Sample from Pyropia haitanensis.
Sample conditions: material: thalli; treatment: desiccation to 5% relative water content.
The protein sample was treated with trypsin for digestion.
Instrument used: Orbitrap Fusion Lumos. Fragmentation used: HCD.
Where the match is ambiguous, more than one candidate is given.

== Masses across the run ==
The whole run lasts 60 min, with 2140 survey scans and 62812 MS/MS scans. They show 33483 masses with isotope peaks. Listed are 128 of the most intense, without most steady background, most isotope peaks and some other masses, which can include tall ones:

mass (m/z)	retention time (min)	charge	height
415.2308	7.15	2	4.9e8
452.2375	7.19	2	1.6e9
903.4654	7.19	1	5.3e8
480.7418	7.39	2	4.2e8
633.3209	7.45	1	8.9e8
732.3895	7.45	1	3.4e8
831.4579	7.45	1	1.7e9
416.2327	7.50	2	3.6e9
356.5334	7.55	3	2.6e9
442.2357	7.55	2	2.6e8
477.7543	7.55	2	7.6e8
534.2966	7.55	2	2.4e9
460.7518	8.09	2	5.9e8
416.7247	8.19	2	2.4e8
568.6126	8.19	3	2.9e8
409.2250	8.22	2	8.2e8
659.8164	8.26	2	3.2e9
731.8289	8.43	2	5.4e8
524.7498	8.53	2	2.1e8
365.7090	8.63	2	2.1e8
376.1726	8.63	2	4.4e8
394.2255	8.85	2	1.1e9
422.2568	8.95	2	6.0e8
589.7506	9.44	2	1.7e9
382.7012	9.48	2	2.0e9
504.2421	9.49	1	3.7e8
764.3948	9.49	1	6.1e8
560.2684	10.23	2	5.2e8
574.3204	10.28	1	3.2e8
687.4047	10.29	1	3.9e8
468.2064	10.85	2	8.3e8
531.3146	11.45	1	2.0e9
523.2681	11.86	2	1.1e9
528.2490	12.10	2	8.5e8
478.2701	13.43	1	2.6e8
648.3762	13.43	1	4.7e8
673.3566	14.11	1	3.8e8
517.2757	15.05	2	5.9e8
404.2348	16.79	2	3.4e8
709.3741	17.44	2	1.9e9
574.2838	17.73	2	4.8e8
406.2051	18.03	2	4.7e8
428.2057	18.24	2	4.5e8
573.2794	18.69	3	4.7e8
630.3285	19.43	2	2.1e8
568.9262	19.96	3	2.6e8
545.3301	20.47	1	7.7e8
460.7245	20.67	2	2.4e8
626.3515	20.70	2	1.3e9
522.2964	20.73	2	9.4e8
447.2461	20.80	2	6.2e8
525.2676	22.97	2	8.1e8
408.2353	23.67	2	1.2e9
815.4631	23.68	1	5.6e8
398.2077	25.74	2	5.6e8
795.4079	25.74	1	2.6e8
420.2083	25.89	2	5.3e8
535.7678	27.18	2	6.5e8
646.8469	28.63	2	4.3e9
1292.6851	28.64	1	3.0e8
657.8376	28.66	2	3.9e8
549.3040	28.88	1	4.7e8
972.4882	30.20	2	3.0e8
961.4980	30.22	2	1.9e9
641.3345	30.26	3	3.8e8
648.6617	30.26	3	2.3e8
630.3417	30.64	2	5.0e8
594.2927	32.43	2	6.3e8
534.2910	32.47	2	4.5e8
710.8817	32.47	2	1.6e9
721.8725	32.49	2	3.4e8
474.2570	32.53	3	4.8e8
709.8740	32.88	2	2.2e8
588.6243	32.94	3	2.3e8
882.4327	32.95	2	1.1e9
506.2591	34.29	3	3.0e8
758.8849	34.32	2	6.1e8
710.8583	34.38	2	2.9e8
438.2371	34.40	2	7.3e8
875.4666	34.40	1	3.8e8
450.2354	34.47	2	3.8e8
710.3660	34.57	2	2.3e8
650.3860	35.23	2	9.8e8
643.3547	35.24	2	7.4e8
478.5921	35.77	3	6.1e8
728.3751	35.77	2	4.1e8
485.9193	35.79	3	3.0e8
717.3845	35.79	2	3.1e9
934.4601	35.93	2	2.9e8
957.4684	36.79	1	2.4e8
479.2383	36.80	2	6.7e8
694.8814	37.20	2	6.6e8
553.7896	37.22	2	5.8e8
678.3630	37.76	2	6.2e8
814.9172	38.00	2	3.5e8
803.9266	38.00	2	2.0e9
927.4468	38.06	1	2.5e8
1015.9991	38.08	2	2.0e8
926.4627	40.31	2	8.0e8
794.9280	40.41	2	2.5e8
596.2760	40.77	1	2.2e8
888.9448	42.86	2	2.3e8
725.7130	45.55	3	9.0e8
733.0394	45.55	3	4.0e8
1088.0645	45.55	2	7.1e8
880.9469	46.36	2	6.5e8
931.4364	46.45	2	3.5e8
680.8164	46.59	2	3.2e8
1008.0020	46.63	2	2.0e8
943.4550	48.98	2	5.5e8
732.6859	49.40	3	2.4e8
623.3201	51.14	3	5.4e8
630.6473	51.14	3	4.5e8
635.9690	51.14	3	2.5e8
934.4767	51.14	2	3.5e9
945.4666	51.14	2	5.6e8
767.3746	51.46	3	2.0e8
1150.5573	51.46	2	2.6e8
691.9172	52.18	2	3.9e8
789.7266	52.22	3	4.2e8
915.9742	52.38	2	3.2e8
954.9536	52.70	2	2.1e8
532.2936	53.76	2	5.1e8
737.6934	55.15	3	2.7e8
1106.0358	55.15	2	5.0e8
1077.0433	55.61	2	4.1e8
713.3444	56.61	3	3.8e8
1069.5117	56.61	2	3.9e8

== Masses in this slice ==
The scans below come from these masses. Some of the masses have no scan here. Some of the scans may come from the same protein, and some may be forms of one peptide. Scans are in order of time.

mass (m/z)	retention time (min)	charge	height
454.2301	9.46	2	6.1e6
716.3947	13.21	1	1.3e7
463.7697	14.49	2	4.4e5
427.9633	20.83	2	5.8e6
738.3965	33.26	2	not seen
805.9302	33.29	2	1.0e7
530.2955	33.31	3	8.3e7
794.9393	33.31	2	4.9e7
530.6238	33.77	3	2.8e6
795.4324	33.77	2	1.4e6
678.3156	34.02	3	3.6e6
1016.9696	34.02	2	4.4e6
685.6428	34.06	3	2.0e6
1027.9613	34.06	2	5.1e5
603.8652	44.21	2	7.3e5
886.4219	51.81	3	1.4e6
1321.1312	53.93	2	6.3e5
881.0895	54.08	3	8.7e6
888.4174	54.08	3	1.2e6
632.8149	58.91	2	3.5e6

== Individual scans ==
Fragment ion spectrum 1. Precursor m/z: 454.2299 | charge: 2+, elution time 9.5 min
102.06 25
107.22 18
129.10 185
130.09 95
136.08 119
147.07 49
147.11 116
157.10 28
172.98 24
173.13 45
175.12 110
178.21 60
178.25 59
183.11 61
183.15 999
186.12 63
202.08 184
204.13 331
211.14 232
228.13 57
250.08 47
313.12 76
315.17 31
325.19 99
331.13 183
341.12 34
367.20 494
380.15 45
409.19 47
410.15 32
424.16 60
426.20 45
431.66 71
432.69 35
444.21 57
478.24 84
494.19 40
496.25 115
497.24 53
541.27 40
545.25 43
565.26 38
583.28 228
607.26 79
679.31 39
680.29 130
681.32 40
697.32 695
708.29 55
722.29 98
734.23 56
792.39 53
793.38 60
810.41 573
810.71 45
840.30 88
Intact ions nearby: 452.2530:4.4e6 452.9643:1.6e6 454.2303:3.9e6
Matched peaks: 147.11 y1 +K, 204.13 y2 +G, 367.20 y3 +Y, 496.25 y4 +E, 583.28 y5 +S, 697.32 y6 +N, 810.41 y7 +L, 211.14 b2 +PL, 325.19 b3 +N, 541.27 b5 +SE, 130.09 y1-NH3, 186.12 y2-H2O, 478.24 y4-H2O, 565.26 y5-H2O, 679.31 y6-H2O, 680.29 y6-NH3, 792.39 y7-H2O, 793.38 y7-NH3, 183.15 a2, 313.12 internal NSE-H2O, 331.13 internal NSE, 380.15 internal SEY, 494.19 internal NSEY, 102.06 Imm-E, 136.08 Imm-Y
Top hit: PLNSEYGK
How sure: 0.99
Protein: Photosystem II reaction center protein H (psbH, Q1XDG1, Pyropia yezoensis)

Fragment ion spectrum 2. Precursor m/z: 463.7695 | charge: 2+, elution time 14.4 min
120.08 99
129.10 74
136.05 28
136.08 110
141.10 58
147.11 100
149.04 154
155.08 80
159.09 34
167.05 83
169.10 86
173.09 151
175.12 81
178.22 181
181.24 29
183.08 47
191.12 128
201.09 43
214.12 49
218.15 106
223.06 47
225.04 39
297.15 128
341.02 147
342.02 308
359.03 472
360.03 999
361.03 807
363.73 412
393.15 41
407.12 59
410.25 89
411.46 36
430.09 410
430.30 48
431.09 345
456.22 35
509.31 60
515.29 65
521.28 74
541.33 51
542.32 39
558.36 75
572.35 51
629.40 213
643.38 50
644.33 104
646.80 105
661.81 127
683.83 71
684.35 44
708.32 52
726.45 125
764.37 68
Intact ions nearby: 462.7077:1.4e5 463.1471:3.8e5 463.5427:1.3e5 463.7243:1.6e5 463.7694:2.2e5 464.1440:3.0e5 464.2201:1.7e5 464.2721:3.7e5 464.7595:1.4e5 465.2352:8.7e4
Matched peaks: 147.11 y1 +K, 218.15 y2 +A, 430.30 y4 +LV, 558.36 y5 +Q, 629.40 y6 +A, 726.45 y7 +P, 363.73 y7++, 201.09 b2 +EA, 129.10 y1-H2O, 541.33 y5-NH3, 183.08 b2-H2O, 173.09 a2
Top hit: EAPAQLVAK
How sure: 0.95
Protein: Uncharacterized protein (I4F81_010424, A0ACC3CDS3, Pyropia yezoensis)

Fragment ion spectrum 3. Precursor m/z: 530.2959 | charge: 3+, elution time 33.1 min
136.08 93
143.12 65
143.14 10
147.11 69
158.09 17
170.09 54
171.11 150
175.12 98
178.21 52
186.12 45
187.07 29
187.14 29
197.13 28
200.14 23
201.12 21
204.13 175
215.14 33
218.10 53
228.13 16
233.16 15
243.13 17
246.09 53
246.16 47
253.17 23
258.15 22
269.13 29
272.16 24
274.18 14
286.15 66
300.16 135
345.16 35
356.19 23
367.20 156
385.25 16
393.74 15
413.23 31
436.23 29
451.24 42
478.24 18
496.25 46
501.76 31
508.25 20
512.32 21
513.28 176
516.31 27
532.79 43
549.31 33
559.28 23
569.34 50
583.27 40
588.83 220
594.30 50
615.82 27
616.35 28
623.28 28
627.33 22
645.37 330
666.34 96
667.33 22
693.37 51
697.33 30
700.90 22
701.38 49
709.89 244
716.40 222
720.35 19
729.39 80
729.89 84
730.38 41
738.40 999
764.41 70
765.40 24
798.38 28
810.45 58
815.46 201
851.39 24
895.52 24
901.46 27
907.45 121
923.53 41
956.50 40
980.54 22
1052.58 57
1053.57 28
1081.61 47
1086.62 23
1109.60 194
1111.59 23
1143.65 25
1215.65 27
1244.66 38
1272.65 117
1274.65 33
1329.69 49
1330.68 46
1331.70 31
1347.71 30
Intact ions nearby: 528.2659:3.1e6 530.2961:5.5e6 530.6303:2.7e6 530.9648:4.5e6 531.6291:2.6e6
Relative to scan 1, the neutral mass is about 681.42 Da heavier. Shared peaks include that scan's y1, y2, y3, y4 and y5.
Matched peaks: 147.11 y1 +K, 204.13 y2 +G, 367.20 y3 +Y, 496.25 y4 +E, 583.27 y5 +S, 907.45 y8 +PLN, 588.83 y10++ +LR, 645.37 y11++ +I, 709.89 y12++ +E, 738.40 y13++ +G, 171.11 b2 +LG, 300.16 b3 +E, 413.23 b4 +I, 693.37 b12++, 186.12 y2-H2O, 701.38 y12-NH3++, 729.39 y13-H2O++, 729.89 y13-NH3++, 143.12 a2, 272.16 a3, 385.25 a4, 187.07 internal GE, 200.14 internal LN-CO, 215.14 internal EI-CO, 228.13 internal LN, 243.13 internal EI, 512.32 internal EILR, 136.08 Imm-Y
Top hit: LGEILRPLNSEYGK
How sure: 0.99
Protein: Photosystem II reaction center protein H (psbH, Q1XDG1, Pyropia yezoensis)

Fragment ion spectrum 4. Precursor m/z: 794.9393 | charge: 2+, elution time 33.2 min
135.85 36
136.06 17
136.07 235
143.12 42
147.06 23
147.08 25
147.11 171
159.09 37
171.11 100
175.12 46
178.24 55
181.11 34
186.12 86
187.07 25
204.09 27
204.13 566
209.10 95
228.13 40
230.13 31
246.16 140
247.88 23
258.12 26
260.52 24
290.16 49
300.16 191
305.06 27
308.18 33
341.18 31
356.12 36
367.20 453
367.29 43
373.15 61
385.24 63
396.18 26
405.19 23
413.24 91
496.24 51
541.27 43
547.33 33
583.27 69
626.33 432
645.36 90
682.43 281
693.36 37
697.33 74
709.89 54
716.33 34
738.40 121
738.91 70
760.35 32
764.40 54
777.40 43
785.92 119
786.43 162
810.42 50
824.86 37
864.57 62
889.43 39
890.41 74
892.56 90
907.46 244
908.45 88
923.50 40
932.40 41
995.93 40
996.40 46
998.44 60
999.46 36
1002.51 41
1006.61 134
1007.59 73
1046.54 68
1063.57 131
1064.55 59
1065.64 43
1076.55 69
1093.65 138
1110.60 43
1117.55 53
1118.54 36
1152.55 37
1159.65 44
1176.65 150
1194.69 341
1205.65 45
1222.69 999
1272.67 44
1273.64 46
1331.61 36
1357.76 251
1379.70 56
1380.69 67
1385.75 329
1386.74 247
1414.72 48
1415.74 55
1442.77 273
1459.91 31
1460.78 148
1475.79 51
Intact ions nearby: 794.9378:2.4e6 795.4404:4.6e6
Same neutral mass as scan 3, at another charge and at about the same time. Shared peaks include scan 3's y2, y3, y4, y5, y8, y11++, y12++ and y13++.
Matched peaks: 147.11 y1 +K, 204.13 y2 +G, 367.20 y3 +Y, 496.24 y4 +E, 583.27 y5 +S, 907.46 y8 +PLN, 1063.57 y9 +R, 1176.65 y10 +L, 645.36 y11++ +I, 709.89 y12++ +E, 1475.79 y13 +G, 738.40 y13++, 171.11 b2 +LG, 300.16 b3 +E, 413.24 b4 +I, 682.43 b6 +LR, 892.56 b8 +PL, 1006.61 b9 +N, 1093.65 b10 +S, 547.33 b10++, 1222.69 b11 +E, 1385.75 b12 +Y, 693.36 b12++, 1442.77 b13 +G, 186.12 y2-H2O, 889.43 y8-H2O, 890.41 y8-NH3, 1046.54 y9-NH3, 1205.65 b11-NH3, 143.12 a2, 385.24 a4, 864.57 a8, 1065.64 a10, 1194.69 a11, 1357.76 a12, 785.92 precursor-H2O++, 786.43 precursor-NH3++, 187.07 internal GE, 228.13 internal LN, 136.07 Imm-Y
Top hit: LGEILRPLNSEYGK
How sure: 0.99
Protein: Photosystem II reaction center protein H (psbH, Q1XDG1, Pyropia yezoensis)

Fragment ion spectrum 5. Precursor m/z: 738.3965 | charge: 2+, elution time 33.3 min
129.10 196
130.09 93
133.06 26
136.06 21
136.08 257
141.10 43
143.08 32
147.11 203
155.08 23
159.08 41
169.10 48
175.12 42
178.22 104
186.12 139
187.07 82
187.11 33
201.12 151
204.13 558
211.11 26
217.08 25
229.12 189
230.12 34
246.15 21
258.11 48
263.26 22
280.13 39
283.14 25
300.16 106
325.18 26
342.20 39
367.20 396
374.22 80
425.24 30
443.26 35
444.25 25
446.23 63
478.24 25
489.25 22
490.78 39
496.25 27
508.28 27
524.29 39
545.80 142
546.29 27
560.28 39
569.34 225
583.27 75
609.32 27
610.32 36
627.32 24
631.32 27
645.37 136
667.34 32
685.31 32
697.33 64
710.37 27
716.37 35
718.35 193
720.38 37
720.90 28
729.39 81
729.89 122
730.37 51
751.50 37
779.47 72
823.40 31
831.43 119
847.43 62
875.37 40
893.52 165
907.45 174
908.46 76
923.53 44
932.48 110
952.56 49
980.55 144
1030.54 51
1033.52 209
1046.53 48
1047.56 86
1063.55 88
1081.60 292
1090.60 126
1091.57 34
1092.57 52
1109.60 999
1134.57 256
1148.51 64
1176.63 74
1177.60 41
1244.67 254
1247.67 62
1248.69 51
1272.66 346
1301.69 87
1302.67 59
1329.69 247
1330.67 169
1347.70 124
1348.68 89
Relative to scan 4, the neutral mass is about 113.09 Da lighter. Recurring here: that scan's y1, y2, y3, y5, y8, y9, y10 and y11++. Moved by the same mass: scan 4's b3 to 187.07 (b2 here), b4 to 300.16 (b3 here), b6 to 569.34 (b5 here), b8 to 779.47 (b7 here), b9 to 893.52 (b8 here).
Matched peaks: 147.11 y1 +K, 204.13 y2 +G, 367.20 y3 +Y, 583.27 y5 +SE, 907.45 y8 +PLN, 1063.55 y9 +R, 1176.63 y10 +L, 645.37 y11++ +I, 187.07 b2 +GE, 300.16 b3 +I, 569.34 b5 +LR, 779.47 b7 +PL, 893.52 b8 +N, 980.55 b9 +S, 490.78 b9++, 1109.60 b10 +E, 1272.66 b11 +Y, 1329.69 b12 +G, 129.10 y1-H2O, 130.09 y1-NH3, 186.12 y2-H2O, 187.11 y2-NH3, 1046.53 y9-NH3, 325.18 b6-NH3++, 1091.57 b10-H2O, 1092.57 b10-NH3, 546.29 b10-H2O++, 159.08 a2, 952.56 a9, 1081.60 a10, 1244.67 a11, 1301.69 a12, 729.39 precursor-H2O++, 729.89 precursor-NH3++, 217.08 internal SE, 136.08 Imm-Y
Top hit: GEILRPLNSEYGK
How sure: 0.99
Protein: Photosystem II reaction center protein H (psbH, Q1XDG1, Pyropia yezoensis)

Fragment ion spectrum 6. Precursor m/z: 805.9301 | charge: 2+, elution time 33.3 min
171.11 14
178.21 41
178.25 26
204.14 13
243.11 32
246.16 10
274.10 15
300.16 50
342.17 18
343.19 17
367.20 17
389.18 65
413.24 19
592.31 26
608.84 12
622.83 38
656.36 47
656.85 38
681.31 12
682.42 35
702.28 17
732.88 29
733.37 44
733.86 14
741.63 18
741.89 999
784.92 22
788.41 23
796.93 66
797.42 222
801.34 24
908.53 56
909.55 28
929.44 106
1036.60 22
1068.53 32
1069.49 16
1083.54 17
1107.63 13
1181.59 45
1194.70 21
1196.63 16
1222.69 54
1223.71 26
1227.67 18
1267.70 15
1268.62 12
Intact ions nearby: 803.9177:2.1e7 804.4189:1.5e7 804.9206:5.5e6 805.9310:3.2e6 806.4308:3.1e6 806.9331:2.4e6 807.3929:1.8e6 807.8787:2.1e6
Against scan 3, this peptide measures about 21.98 Da heavier. The peaks in common include scan 3's b2, b3, b4, y2 and y3. Shifted by that mass, divided by the ion's charge: that scan's y8 to 929.44, y11++ to 656.36.
Matched peaks: 204.14 y2 +GK, 367.20 y3 +Y, 929.44 y8, 656.36 y11++ +ILR, 171.11 b2 +LG, 300.16 b3 +E, 413.24 b4 +I, 682.42 b6 +LR, 622.83 b11++, 732.88 b13++ +YG, 702.28 y6-NH3, 1181.59 y10-NH3, 796.93 precursor-H2O++, 797.42 precursor-NH3++, 733.37 b13++ iso1
Top hit: LGEILRPLNSEYGK and a sodium ion in place of a proton (+21.982 Da), position not fixed by the fragments
How sure: 0.90
Protein: Photosystem II reaction center protein H (psbH, Q1XDG1, Pyropia yezoensis)

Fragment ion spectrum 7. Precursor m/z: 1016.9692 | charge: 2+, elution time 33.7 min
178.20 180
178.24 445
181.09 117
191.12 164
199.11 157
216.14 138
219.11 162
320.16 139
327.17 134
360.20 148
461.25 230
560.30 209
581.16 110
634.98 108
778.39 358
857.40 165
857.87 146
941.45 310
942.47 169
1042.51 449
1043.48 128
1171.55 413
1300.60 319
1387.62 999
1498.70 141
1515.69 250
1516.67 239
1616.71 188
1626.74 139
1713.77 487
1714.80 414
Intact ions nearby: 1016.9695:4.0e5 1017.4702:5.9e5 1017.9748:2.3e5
Matched peaks: 360.20 y3 +ANR, 461.25 y4 +T, 560.30 y5 +V, 778.39 y7 +SM, 941.45 y8 +Y, 1042.51 y9 +T, 1171.55 y10 +E, 1300.60 y11 +E, 1387.62 y12 +S, 1515.69 y13 +Q, 1616.71 y14 +T, 1713.77 y15 +P, 857.40 y15++, 219.11 b2 +AF, 320.16 b3 +T, 191.12 a2, 199.11 internal TP, 327.17 internal PTQ
Top hit: AFTPTQSEETYSMVTANR
How sure: 0.99
Protein: Photosystem II D2 protein (psbD, Q1XDD0, Pyropia yezoensis)

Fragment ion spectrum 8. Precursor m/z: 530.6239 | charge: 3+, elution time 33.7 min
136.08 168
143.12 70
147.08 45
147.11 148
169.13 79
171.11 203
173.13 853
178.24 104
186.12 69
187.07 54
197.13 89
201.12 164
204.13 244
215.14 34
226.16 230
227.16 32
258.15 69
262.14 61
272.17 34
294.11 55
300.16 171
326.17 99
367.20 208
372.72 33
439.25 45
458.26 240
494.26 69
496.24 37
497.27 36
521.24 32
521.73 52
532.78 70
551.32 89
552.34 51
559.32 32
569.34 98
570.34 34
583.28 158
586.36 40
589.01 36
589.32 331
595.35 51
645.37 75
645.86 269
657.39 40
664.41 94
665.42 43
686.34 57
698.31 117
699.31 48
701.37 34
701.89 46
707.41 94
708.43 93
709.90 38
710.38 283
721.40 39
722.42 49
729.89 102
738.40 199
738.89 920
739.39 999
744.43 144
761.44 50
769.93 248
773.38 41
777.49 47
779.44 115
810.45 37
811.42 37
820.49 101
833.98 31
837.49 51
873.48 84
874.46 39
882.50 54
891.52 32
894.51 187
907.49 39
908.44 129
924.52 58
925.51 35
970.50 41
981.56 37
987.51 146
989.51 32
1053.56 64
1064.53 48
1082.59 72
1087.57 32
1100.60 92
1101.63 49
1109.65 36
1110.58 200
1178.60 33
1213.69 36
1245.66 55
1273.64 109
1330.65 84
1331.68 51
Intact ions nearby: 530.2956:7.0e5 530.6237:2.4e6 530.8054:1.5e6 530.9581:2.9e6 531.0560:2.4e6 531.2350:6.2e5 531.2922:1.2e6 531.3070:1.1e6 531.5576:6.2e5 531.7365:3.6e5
Against scan 3, the neutral mass is about 0.98 Da heavier. Recurring here: scan 3's b2, b3, y1, y2, y3, y4 and y5. Moved by the same mass, divided by the ion's charge: that scan's y8 to 908.44, y10++ to 589.32, y11++ to 645.86, y12++ to 710.38, y13++ to 738.89.
Matched peaks: 147.11 y1 +K, 204.13 y2 +G, 367.20 y3 +Y, 496.24 y4 +E, 583.28 y5 +S, 698.31 y6 +N(deam), 908.44 y8 +PL, 1064.53 y9 +R, 532.78 y9++, 589.32 y10++ +L, 645.86 y11++ +I, 710.38 y12++ +E, 738.89 y13++ +G, 171.11 b2 +LG, 300.16 b3 +E, 186.12 y2-H2O, 701.37 y12-H2O++, 729.89 y13-H2O++, 143.12 a2, 272.17 a3, 326.17 internal PLN(deam), 136.08 Imm-Y, 739.39 y13++ iso1
Top hit: LGEILRPLN(deam)SEYGK
How sure: 0.99
Protein: Photosystem II reaction center protein H (psbH, Q1XDG1, Pyropia yezoensis)

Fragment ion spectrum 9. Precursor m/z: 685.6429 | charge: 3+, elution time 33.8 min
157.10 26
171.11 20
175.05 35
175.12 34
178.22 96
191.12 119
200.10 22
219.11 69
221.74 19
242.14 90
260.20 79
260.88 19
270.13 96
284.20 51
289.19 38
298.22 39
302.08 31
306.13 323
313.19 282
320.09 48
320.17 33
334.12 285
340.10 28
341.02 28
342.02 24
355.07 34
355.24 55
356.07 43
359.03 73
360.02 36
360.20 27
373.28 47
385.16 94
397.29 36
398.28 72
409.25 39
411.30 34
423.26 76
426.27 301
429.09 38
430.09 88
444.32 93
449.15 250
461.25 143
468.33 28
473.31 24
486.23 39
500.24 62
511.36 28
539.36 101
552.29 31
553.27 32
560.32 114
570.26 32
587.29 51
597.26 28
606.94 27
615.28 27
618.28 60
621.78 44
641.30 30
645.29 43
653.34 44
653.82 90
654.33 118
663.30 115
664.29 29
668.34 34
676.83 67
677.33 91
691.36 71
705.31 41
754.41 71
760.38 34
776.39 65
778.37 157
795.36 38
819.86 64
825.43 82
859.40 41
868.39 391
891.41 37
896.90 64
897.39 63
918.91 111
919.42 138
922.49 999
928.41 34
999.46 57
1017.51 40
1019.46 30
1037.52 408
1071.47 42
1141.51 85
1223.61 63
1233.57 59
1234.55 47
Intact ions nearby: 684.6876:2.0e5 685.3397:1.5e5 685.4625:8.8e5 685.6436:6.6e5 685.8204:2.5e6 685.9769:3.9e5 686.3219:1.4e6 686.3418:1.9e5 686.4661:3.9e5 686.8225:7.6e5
Relative to scan 7, the neutral mass is about 21.98 Da heavier. Shared peaks include that scan's b2, y3, y4 and y5. Moved by the same mass, divided by the ion's charge: scan 7's y15++ to 868.39.
Matched peaks: 175.12 y1 +R, 360.20 y3 +AN, 461.25 y4 +T, 560.32 y5 +V, 691.36 y6 +M, 597.26 y10++, 705.31 y12++ +SE, 819.86 y14++ +TQ, 868.39 y15++ +P, 918.91 y16++ +T, 219.11 b2 +AF, 760.38 y7-H2O, 191.12 a2, 919.42 y16++ iso1
Top hit: AFTPTQSEETYSMVTANR with a sodium ion in place of a proton (+21.982 Da) (unlocalised)
How sure: 0.90
Protein: Photosystem II D2 protein (psbD, Q1XDD0, Pyropia yezoensis)

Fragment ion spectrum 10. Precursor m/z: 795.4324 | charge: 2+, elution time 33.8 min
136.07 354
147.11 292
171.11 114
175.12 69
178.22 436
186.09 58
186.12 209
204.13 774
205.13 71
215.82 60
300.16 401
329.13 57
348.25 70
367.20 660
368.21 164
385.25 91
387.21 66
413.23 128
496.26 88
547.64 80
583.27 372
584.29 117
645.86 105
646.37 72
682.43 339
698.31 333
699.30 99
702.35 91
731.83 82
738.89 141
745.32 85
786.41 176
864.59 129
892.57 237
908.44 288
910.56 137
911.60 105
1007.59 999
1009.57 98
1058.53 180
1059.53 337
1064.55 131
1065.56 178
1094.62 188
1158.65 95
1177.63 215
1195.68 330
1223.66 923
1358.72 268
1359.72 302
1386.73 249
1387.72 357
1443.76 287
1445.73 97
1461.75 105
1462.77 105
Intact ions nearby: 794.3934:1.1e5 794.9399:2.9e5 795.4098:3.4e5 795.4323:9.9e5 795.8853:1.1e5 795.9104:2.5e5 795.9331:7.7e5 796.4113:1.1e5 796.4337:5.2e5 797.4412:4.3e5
The same neutral mass as scan 8, in a different charge state and at about the same time. Shared peaks include scan 8's y2, y3, y5, y6, y8, y9, y11++ and y13++.
Matched peaks: 147.11 y1 +K, 204.13 y2 +G, 367.20 y3 +Y, 583.27 y5 +SE, 698.31 y6 +N(deam), 908.44 y8 +PL, 1064.55 y9 +R, 1177.63 y10 +L, 645.86 y11++ +I, 738.89 y13++ +GE, 171.11 b2 +LG, 300.16 b3 +E, 413.23 b4 +I, 682.43 b6 +LR, 892.57 b8 +PL, 1007.59 b9 +N(deam), 1094.62 b10 +S, 1223.66 b11 +E, 1386.73 b12 +Y, 1443.76 b13 +G, 186.12 y2-H2O, 385.25 a4, 786.41 precursor-H2O++, 136.07 Imm-Y, 1387.72 b12 iso1
Top hit: LGEILRPLN(deam)SEYGK
How sure: 0.99
Protein: Photosystem II reaction center protein H (psbH, Q1XDG1, Pyropia yezoensis)

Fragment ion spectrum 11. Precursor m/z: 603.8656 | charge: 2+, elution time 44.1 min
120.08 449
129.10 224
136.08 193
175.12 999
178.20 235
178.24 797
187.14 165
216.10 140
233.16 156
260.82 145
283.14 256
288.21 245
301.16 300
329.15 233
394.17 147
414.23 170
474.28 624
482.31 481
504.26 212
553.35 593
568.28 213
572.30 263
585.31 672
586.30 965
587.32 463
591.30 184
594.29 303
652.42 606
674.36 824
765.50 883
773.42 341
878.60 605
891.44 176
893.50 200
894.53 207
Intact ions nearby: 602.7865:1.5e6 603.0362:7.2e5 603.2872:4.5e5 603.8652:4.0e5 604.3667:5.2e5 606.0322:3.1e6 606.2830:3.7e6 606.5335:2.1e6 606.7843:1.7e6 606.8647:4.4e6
Matched peaks: 175.12 y1 +R, 288.21 y2 +L, 482.31 y4 +PP, 553.35 y5 +A, 652.42 y6 +V, 765.50 y7 +L, 878.60 y8 +I, 329.15 b4
Top hit: GDGVILVAPPLR
How sure: 0.99
Protein: Uncharacterized protein (I4F81_002863, A0ACC3BRG6, Pyropia yezoensis)

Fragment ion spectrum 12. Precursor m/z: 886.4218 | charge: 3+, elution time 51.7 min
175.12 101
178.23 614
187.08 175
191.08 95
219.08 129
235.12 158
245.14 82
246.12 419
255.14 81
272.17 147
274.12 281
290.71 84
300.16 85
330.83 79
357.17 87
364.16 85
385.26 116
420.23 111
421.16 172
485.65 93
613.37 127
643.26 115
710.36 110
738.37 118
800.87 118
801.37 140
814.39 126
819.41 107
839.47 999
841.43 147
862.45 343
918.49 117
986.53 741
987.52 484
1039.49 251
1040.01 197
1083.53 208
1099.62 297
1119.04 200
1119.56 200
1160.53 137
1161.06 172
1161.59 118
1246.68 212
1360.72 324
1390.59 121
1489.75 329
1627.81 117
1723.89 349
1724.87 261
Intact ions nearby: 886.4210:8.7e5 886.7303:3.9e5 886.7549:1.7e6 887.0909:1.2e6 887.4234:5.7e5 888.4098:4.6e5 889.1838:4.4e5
Matched peaks: 175.12 y1 +R, 272.17 y2 +P, 385.26 y3 +L, 613.37 y5 +EV, 839.47 y7 +PE, 420.23 y7++, 986.53 y8 +F, 1099.62 y9 +I, 1246.68 y10 +F, 1360.72 y11 +N, 1489.75 y12 +E, 1723.89 y14 +PH, 862.45 y14++, 1083.53 y18++, 1119.04 y19++ +A, 274.12 b2 +SW, 421.16 b3 +M(ox), 255.14 y2-NH3, 1039.49 y17-NH3++, 246.12 a2, 235.12 internal PH
Top hit: SWM(ox)AAQDQPHENFIFPEEVLPR
How sure: 0.99
Protein: Photosystem II D2 protein (psbD, Q1XDD0, Pyropia yezoensis)

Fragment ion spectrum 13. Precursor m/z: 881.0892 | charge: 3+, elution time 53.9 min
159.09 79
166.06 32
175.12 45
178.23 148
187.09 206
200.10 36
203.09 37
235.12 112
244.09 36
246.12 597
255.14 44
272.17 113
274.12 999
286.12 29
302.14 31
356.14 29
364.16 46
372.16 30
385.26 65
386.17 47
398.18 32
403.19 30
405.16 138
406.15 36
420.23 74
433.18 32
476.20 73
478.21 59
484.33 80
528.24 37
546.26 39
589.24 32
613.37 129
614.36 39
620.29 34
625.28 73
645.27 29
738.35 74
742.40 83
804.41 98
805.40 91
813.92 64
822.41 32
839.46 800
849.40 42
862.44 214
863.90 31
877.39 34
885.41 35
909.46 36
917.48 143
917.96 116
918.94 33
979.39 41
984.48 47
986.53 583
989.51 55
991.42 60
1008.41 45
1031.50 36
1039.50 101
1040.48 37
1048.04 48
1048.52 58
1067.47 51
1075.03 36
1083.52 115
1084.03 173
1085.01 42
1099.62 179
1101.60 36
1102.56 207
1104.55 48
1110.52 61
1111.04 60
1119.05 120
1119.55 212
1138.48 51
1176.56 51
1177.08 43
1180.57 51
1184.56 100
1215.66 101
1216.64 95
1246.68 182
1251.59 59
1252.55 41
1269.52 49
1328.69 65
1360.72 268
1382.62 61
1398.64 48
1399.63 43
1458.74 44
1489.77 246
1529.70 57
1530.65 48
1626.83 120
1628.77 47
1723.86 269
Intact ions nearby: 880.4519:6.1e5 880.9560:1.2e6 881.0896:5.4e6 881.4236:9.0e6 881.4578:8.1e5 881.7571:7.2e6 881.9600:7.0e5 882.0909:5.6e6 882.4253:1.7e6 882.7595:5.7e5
Relative to scan 12, the neutral mass is about 16.00 Da lighter. Recurring here: scan 12's y9, y10, y11, y12, y14, y14++, y18++ and y19++. Moved by the same mass: scan 12's b3 to 405.16.
Matched peaks: 175.12 y1 +R, 272.17 y2 +P, 385.26 y3 +L, 484.33 y4 +V, 613.37 y5 +E, 742.40 y6 +E, 839.46 y7 +P, 420.23 y7++, 986.53 y8 +F, 1099.62 y9 +I, 1246.68 y10 +F, 1360.72 y11 +N, 1489.77 y12 +E, 1626.83 y13 +H, 813.92 y13++, 1723.86 y14 +P, 862.44 y14++, 1083.52 y18++, 1119.05 y19++ +A, 1184.56 y20++ +M, 274.12 b2 +SW, 405.16 b3 +M, 476.20 b4 +A, 255.14 y2-NH3, 805.40 y13-NH3++, 917.48 y15-H2O++, 917.96 y15-NH3++, 1039.50 y17-NH3++, 1075.03 y18-NH3++, 1110.52 y19-NH3++, 1176.56 b20-H2O++, 246.12 a2, 200.10 internal AQ, 203.09 internal MA, 235.12 internal PH, 244.09 internal QD, 356.14 internal PEE, 364.16 internal PHE, 386.17 internal AAQD, 478.21 internal DQPH, 625.28 internal PHENF, 738.35 internal PHENFI, 159.09 Imm-W, 1084.03 y18++ iso1, 1119.55 y19++ iso1
Top hit: SWMAAQDQPHENFIFPEEVLPR
How sure: 0.99
Protein: Photosystem II D2 protein (psbD, Q1XDD0, Pyropia yezoensis)
Likely co-fragmented peptide: MTAELINAIAIEQGMR/2 at m/z 880.96, with 433.18 b4, 546.26 b5, 804.41 y7, 1102.56 y10, 1215.66 y11

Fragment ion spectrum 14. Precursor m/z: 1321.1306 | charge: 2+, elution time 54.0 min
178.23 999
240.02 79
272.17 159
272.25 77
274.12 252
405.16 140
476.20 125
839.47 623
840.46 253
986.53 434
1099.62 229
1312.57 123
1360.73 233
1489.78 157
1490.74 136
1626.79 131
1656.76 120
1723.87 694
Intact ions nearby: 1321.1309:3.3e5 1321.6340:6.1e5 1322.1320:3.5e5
The same neutral mass as scan 13, in a different charge state and at about the same time. Shared peaks include that scan's b4, y2, y7, y8, y9, y11, y12 and y14.
Matched peaks: 272.17 y2 +PR, 839.47 y7, 986.53 y8 +F, 1099.62 y9 +I, 1360.73 y11 +NF, 1489.78 y12 +E, 1723.87 y14 +PH, 274.12 b2 +SW, 405.16 b3 +M, 476.20 b4 +A
Top hit: SWMAAQDQPHENFIFPEEVLPR
How sure: 0.90
Protein: Photosystem II D2 protein (psbD, Q1XDD0, Pyropia yezoensis)

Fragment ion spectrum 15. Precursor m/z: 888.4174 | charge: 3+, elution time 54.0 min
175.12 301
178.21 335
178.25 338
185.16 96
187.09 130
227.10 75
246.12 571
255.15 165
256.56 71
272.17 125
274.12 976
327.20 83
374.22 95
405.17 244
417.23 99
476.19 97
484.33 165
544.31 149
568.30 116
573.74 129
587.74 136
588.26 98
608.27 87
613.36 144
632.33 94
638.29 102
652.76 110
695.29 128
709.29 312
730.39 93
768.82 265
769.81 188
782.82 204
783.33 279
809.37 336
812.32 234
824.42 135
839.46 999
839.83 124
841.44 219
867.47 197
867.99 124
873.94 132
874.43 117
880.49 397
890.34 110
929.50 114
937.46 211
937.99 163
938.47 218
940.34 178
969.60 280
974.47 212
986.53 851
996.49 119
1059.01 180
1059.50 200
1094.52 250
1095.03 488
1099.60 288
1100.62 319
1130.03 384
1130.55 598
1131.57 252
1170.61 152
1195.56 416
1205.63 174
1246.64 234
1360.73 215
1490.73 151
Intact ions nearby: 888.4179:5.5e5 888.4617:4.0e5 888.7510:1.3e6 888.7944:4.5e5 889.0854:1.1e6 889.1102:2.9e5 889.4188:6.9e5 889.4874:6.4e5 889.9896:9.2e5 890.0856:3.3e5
Relative to scan 14, this peptide measures about 21.98 Da heavier. Shared peaks include that scan's b2, b3, b4, y2, y7, y8, y9 and y11.
Matched peaks: 175.12 y1 +R, 272.17 y2 +P, 484.33 y4 +VL, 613.36 y5 +E, 839.46 y7 +PE, 986.53 y8 +F, 1099.60 y9 +I, 1360.73 y11 +NF, 1059.01 y17++, 1094.52 y18++ +A, 1130.03 y19++ +A, 1195.56 y20++ +M, 274.12 b2 +SW, 405.17 b3 +M, 476.19 b4 +A, 940.34 b8, 587.74 b10++ +PH, 709.29 b12++ +EN, 782.82 b13++ +F, 255.15 y2-NH3, 246.12 a2, 227.10 internal PE, 568.30 internal PEEVL, 783.33 b13++ iso1, 1095.03 y18++ iso1, 1100.62 y9 iso1
Top hit: SWMAAQDQPHENFIFPEEVLPR + a sodium ion in place of a proton (+21.982 Da) (site open)
How sure: 0.90
Protein: Photosystem II D2 protein (psbD, Q1XDD0, Pyropia yezoensis)

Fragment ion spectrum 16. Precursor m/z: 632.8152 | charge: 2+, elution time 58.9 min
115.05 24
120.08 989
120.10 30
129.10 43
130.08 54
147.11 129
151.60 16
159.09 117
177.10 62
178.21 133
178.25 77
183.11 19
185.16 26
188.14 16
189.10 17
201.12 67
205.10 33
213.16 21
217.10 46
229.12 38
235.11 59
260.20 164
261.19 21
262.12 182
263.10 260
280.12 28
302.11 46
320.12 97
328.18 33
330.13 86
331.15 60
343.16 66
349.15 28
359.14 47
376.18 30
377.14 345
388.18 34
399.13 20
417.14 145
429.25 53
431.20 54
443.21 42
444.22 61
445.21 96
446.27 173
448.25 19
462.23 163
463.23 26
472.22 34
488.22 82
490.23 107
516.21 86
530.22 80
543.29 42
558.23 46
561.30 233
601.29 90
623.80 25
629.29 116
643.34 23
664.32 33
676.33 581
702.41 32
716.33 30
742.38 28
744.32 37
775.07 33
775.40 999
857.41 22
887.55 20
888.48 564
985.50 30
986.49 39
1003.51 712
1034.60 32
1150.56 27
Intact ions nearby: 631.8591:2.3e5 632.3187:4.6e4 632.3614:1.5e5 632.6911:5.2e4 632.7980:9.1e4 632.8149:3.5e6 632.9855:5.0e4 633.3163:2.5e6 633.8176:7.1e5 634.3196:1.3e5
Matched peaks: 147.11 y1 +K, 260.20 y2 +L, 446.27 y3 +W, 561.30 y4 +D, 676.33 y5 +D, 775.40 y6 +V, 888.48 y7 +L, 1003.51 y8 +D, 1150.56 y9 +F, 115.05 b2 +GG, 262.12 b3 +F, 377.14 b4 +D, 490.23 b5 +L, 129.10 y1-H2O, 130.08 y1-NH3, 429.25 y3-NH3, 543.29 y4-H2O, 985.50 y8-H2O, 986.49 y8-NH3, 359.14 b4-H2O, 472.22 b5-H2O, 349.15 a4, 462.23 a5, 623.80 precursor-H2O++, 177.10 internal GF-CO, 185.16 internal LV-CO, 201.12 internal DL-CO, 205.10 internal GF, 213.16 internal LV, 229.12 internal DL, 235.11 internal FD-CO, 263.10 internal FD, 302.11 internal DW, 320.12 internal GFD, 328.18 internal DLV, 330.13 internal VDD, 376.18 internal FDL, 417.14 internal DDW, 443.21 internal DLVD, 516.21 internal VDDW, 530.22 internal DDWL, 120.08 Imm-F, 159.09 Imm-W
Top hit: GGFDLVDDWLK
How sure: 0.99
Protein: Photosystem II D2 protein (psbD, Q1XDD0, Pyropia yezoensis)

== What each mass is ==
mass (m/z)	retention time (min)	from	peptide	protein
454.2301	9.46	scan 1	PLNSEYGK	psbH
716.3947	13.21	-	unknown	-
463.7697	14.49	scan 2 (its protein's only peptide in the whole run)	EAPAQLVAK	Uncharacterized protein (A0ACC3CDS3) (rests on one peptide)
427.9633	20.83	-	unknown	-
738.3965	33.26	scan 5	GEILRPLNSEYGK	psbH
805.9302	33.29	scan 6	LGEILRPLNSEYGK + a sodium ion in place of a proton (+21.982 Da) (site open)	psbH
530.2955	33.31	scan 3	LGEILRPLNSEYGK	psbH
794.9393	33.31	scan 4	LGEILRPLNSEYGK	psbH
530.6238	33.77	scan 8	LGEILRPLN(deam)SEYGK	psbH
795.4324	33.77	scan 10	LGEILRPLN(deam)SEYGK	psbH
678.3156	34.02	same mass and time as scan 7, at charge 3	AFTPTQSEETYSMVTANR	psbD
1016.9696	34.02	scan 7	AFTPTQSEETYSMVTANR	psbD
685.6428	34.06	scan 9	AFTPTQSEETYSMVTANR with a sodium ion in place of a proton (+21.982 Da); the site is not settled	psbD
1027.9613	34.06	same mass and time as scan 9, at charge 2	AFTPTQSEETYSMVTANR with a sodium ion in place of a proton (+21.982 Da) (unlocalised)	psbD
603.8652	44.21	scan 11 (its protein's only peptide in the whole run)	GDGVILVAPPLR	Uncharacterized protein (A0ACC3BRG6) (rests on one peptide)
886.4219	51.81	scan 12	SWM(ox)AAQDQPHENFIFPEEVLPR	psbD
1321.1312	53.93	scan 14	SWMAAQDQPHENFIFPEEVLPR	psbD
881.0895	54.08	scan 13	SWMAAQDQPHENFIFPEEVLPR	psbD
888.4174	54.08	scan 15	SWMAAQDQPHENFIFPEEVLPR plus a sodium ion in place of a proton (+21.982 Da), site not determined	psbD
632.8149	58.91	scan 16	GGFDLVDDWLK	psbD

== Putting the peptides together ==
- Scans 1, 3, 4, 5, 6, 8 and 10: 3 peptides of Photosystem II reaction center protein H (psbH, Q1XDG1, Pyropia yezoensis). These scans cover residues 7-20 of its 67 residues.
- Scans 7, 9, 12, 13, 14, 15 and 16: 3 peptides of Photosystem II D2 protein (psbD, Q1XDD0, Pyropia yezoensis). These scans cover residues 12-22, 233-250 and 326-347 of its 351 residues.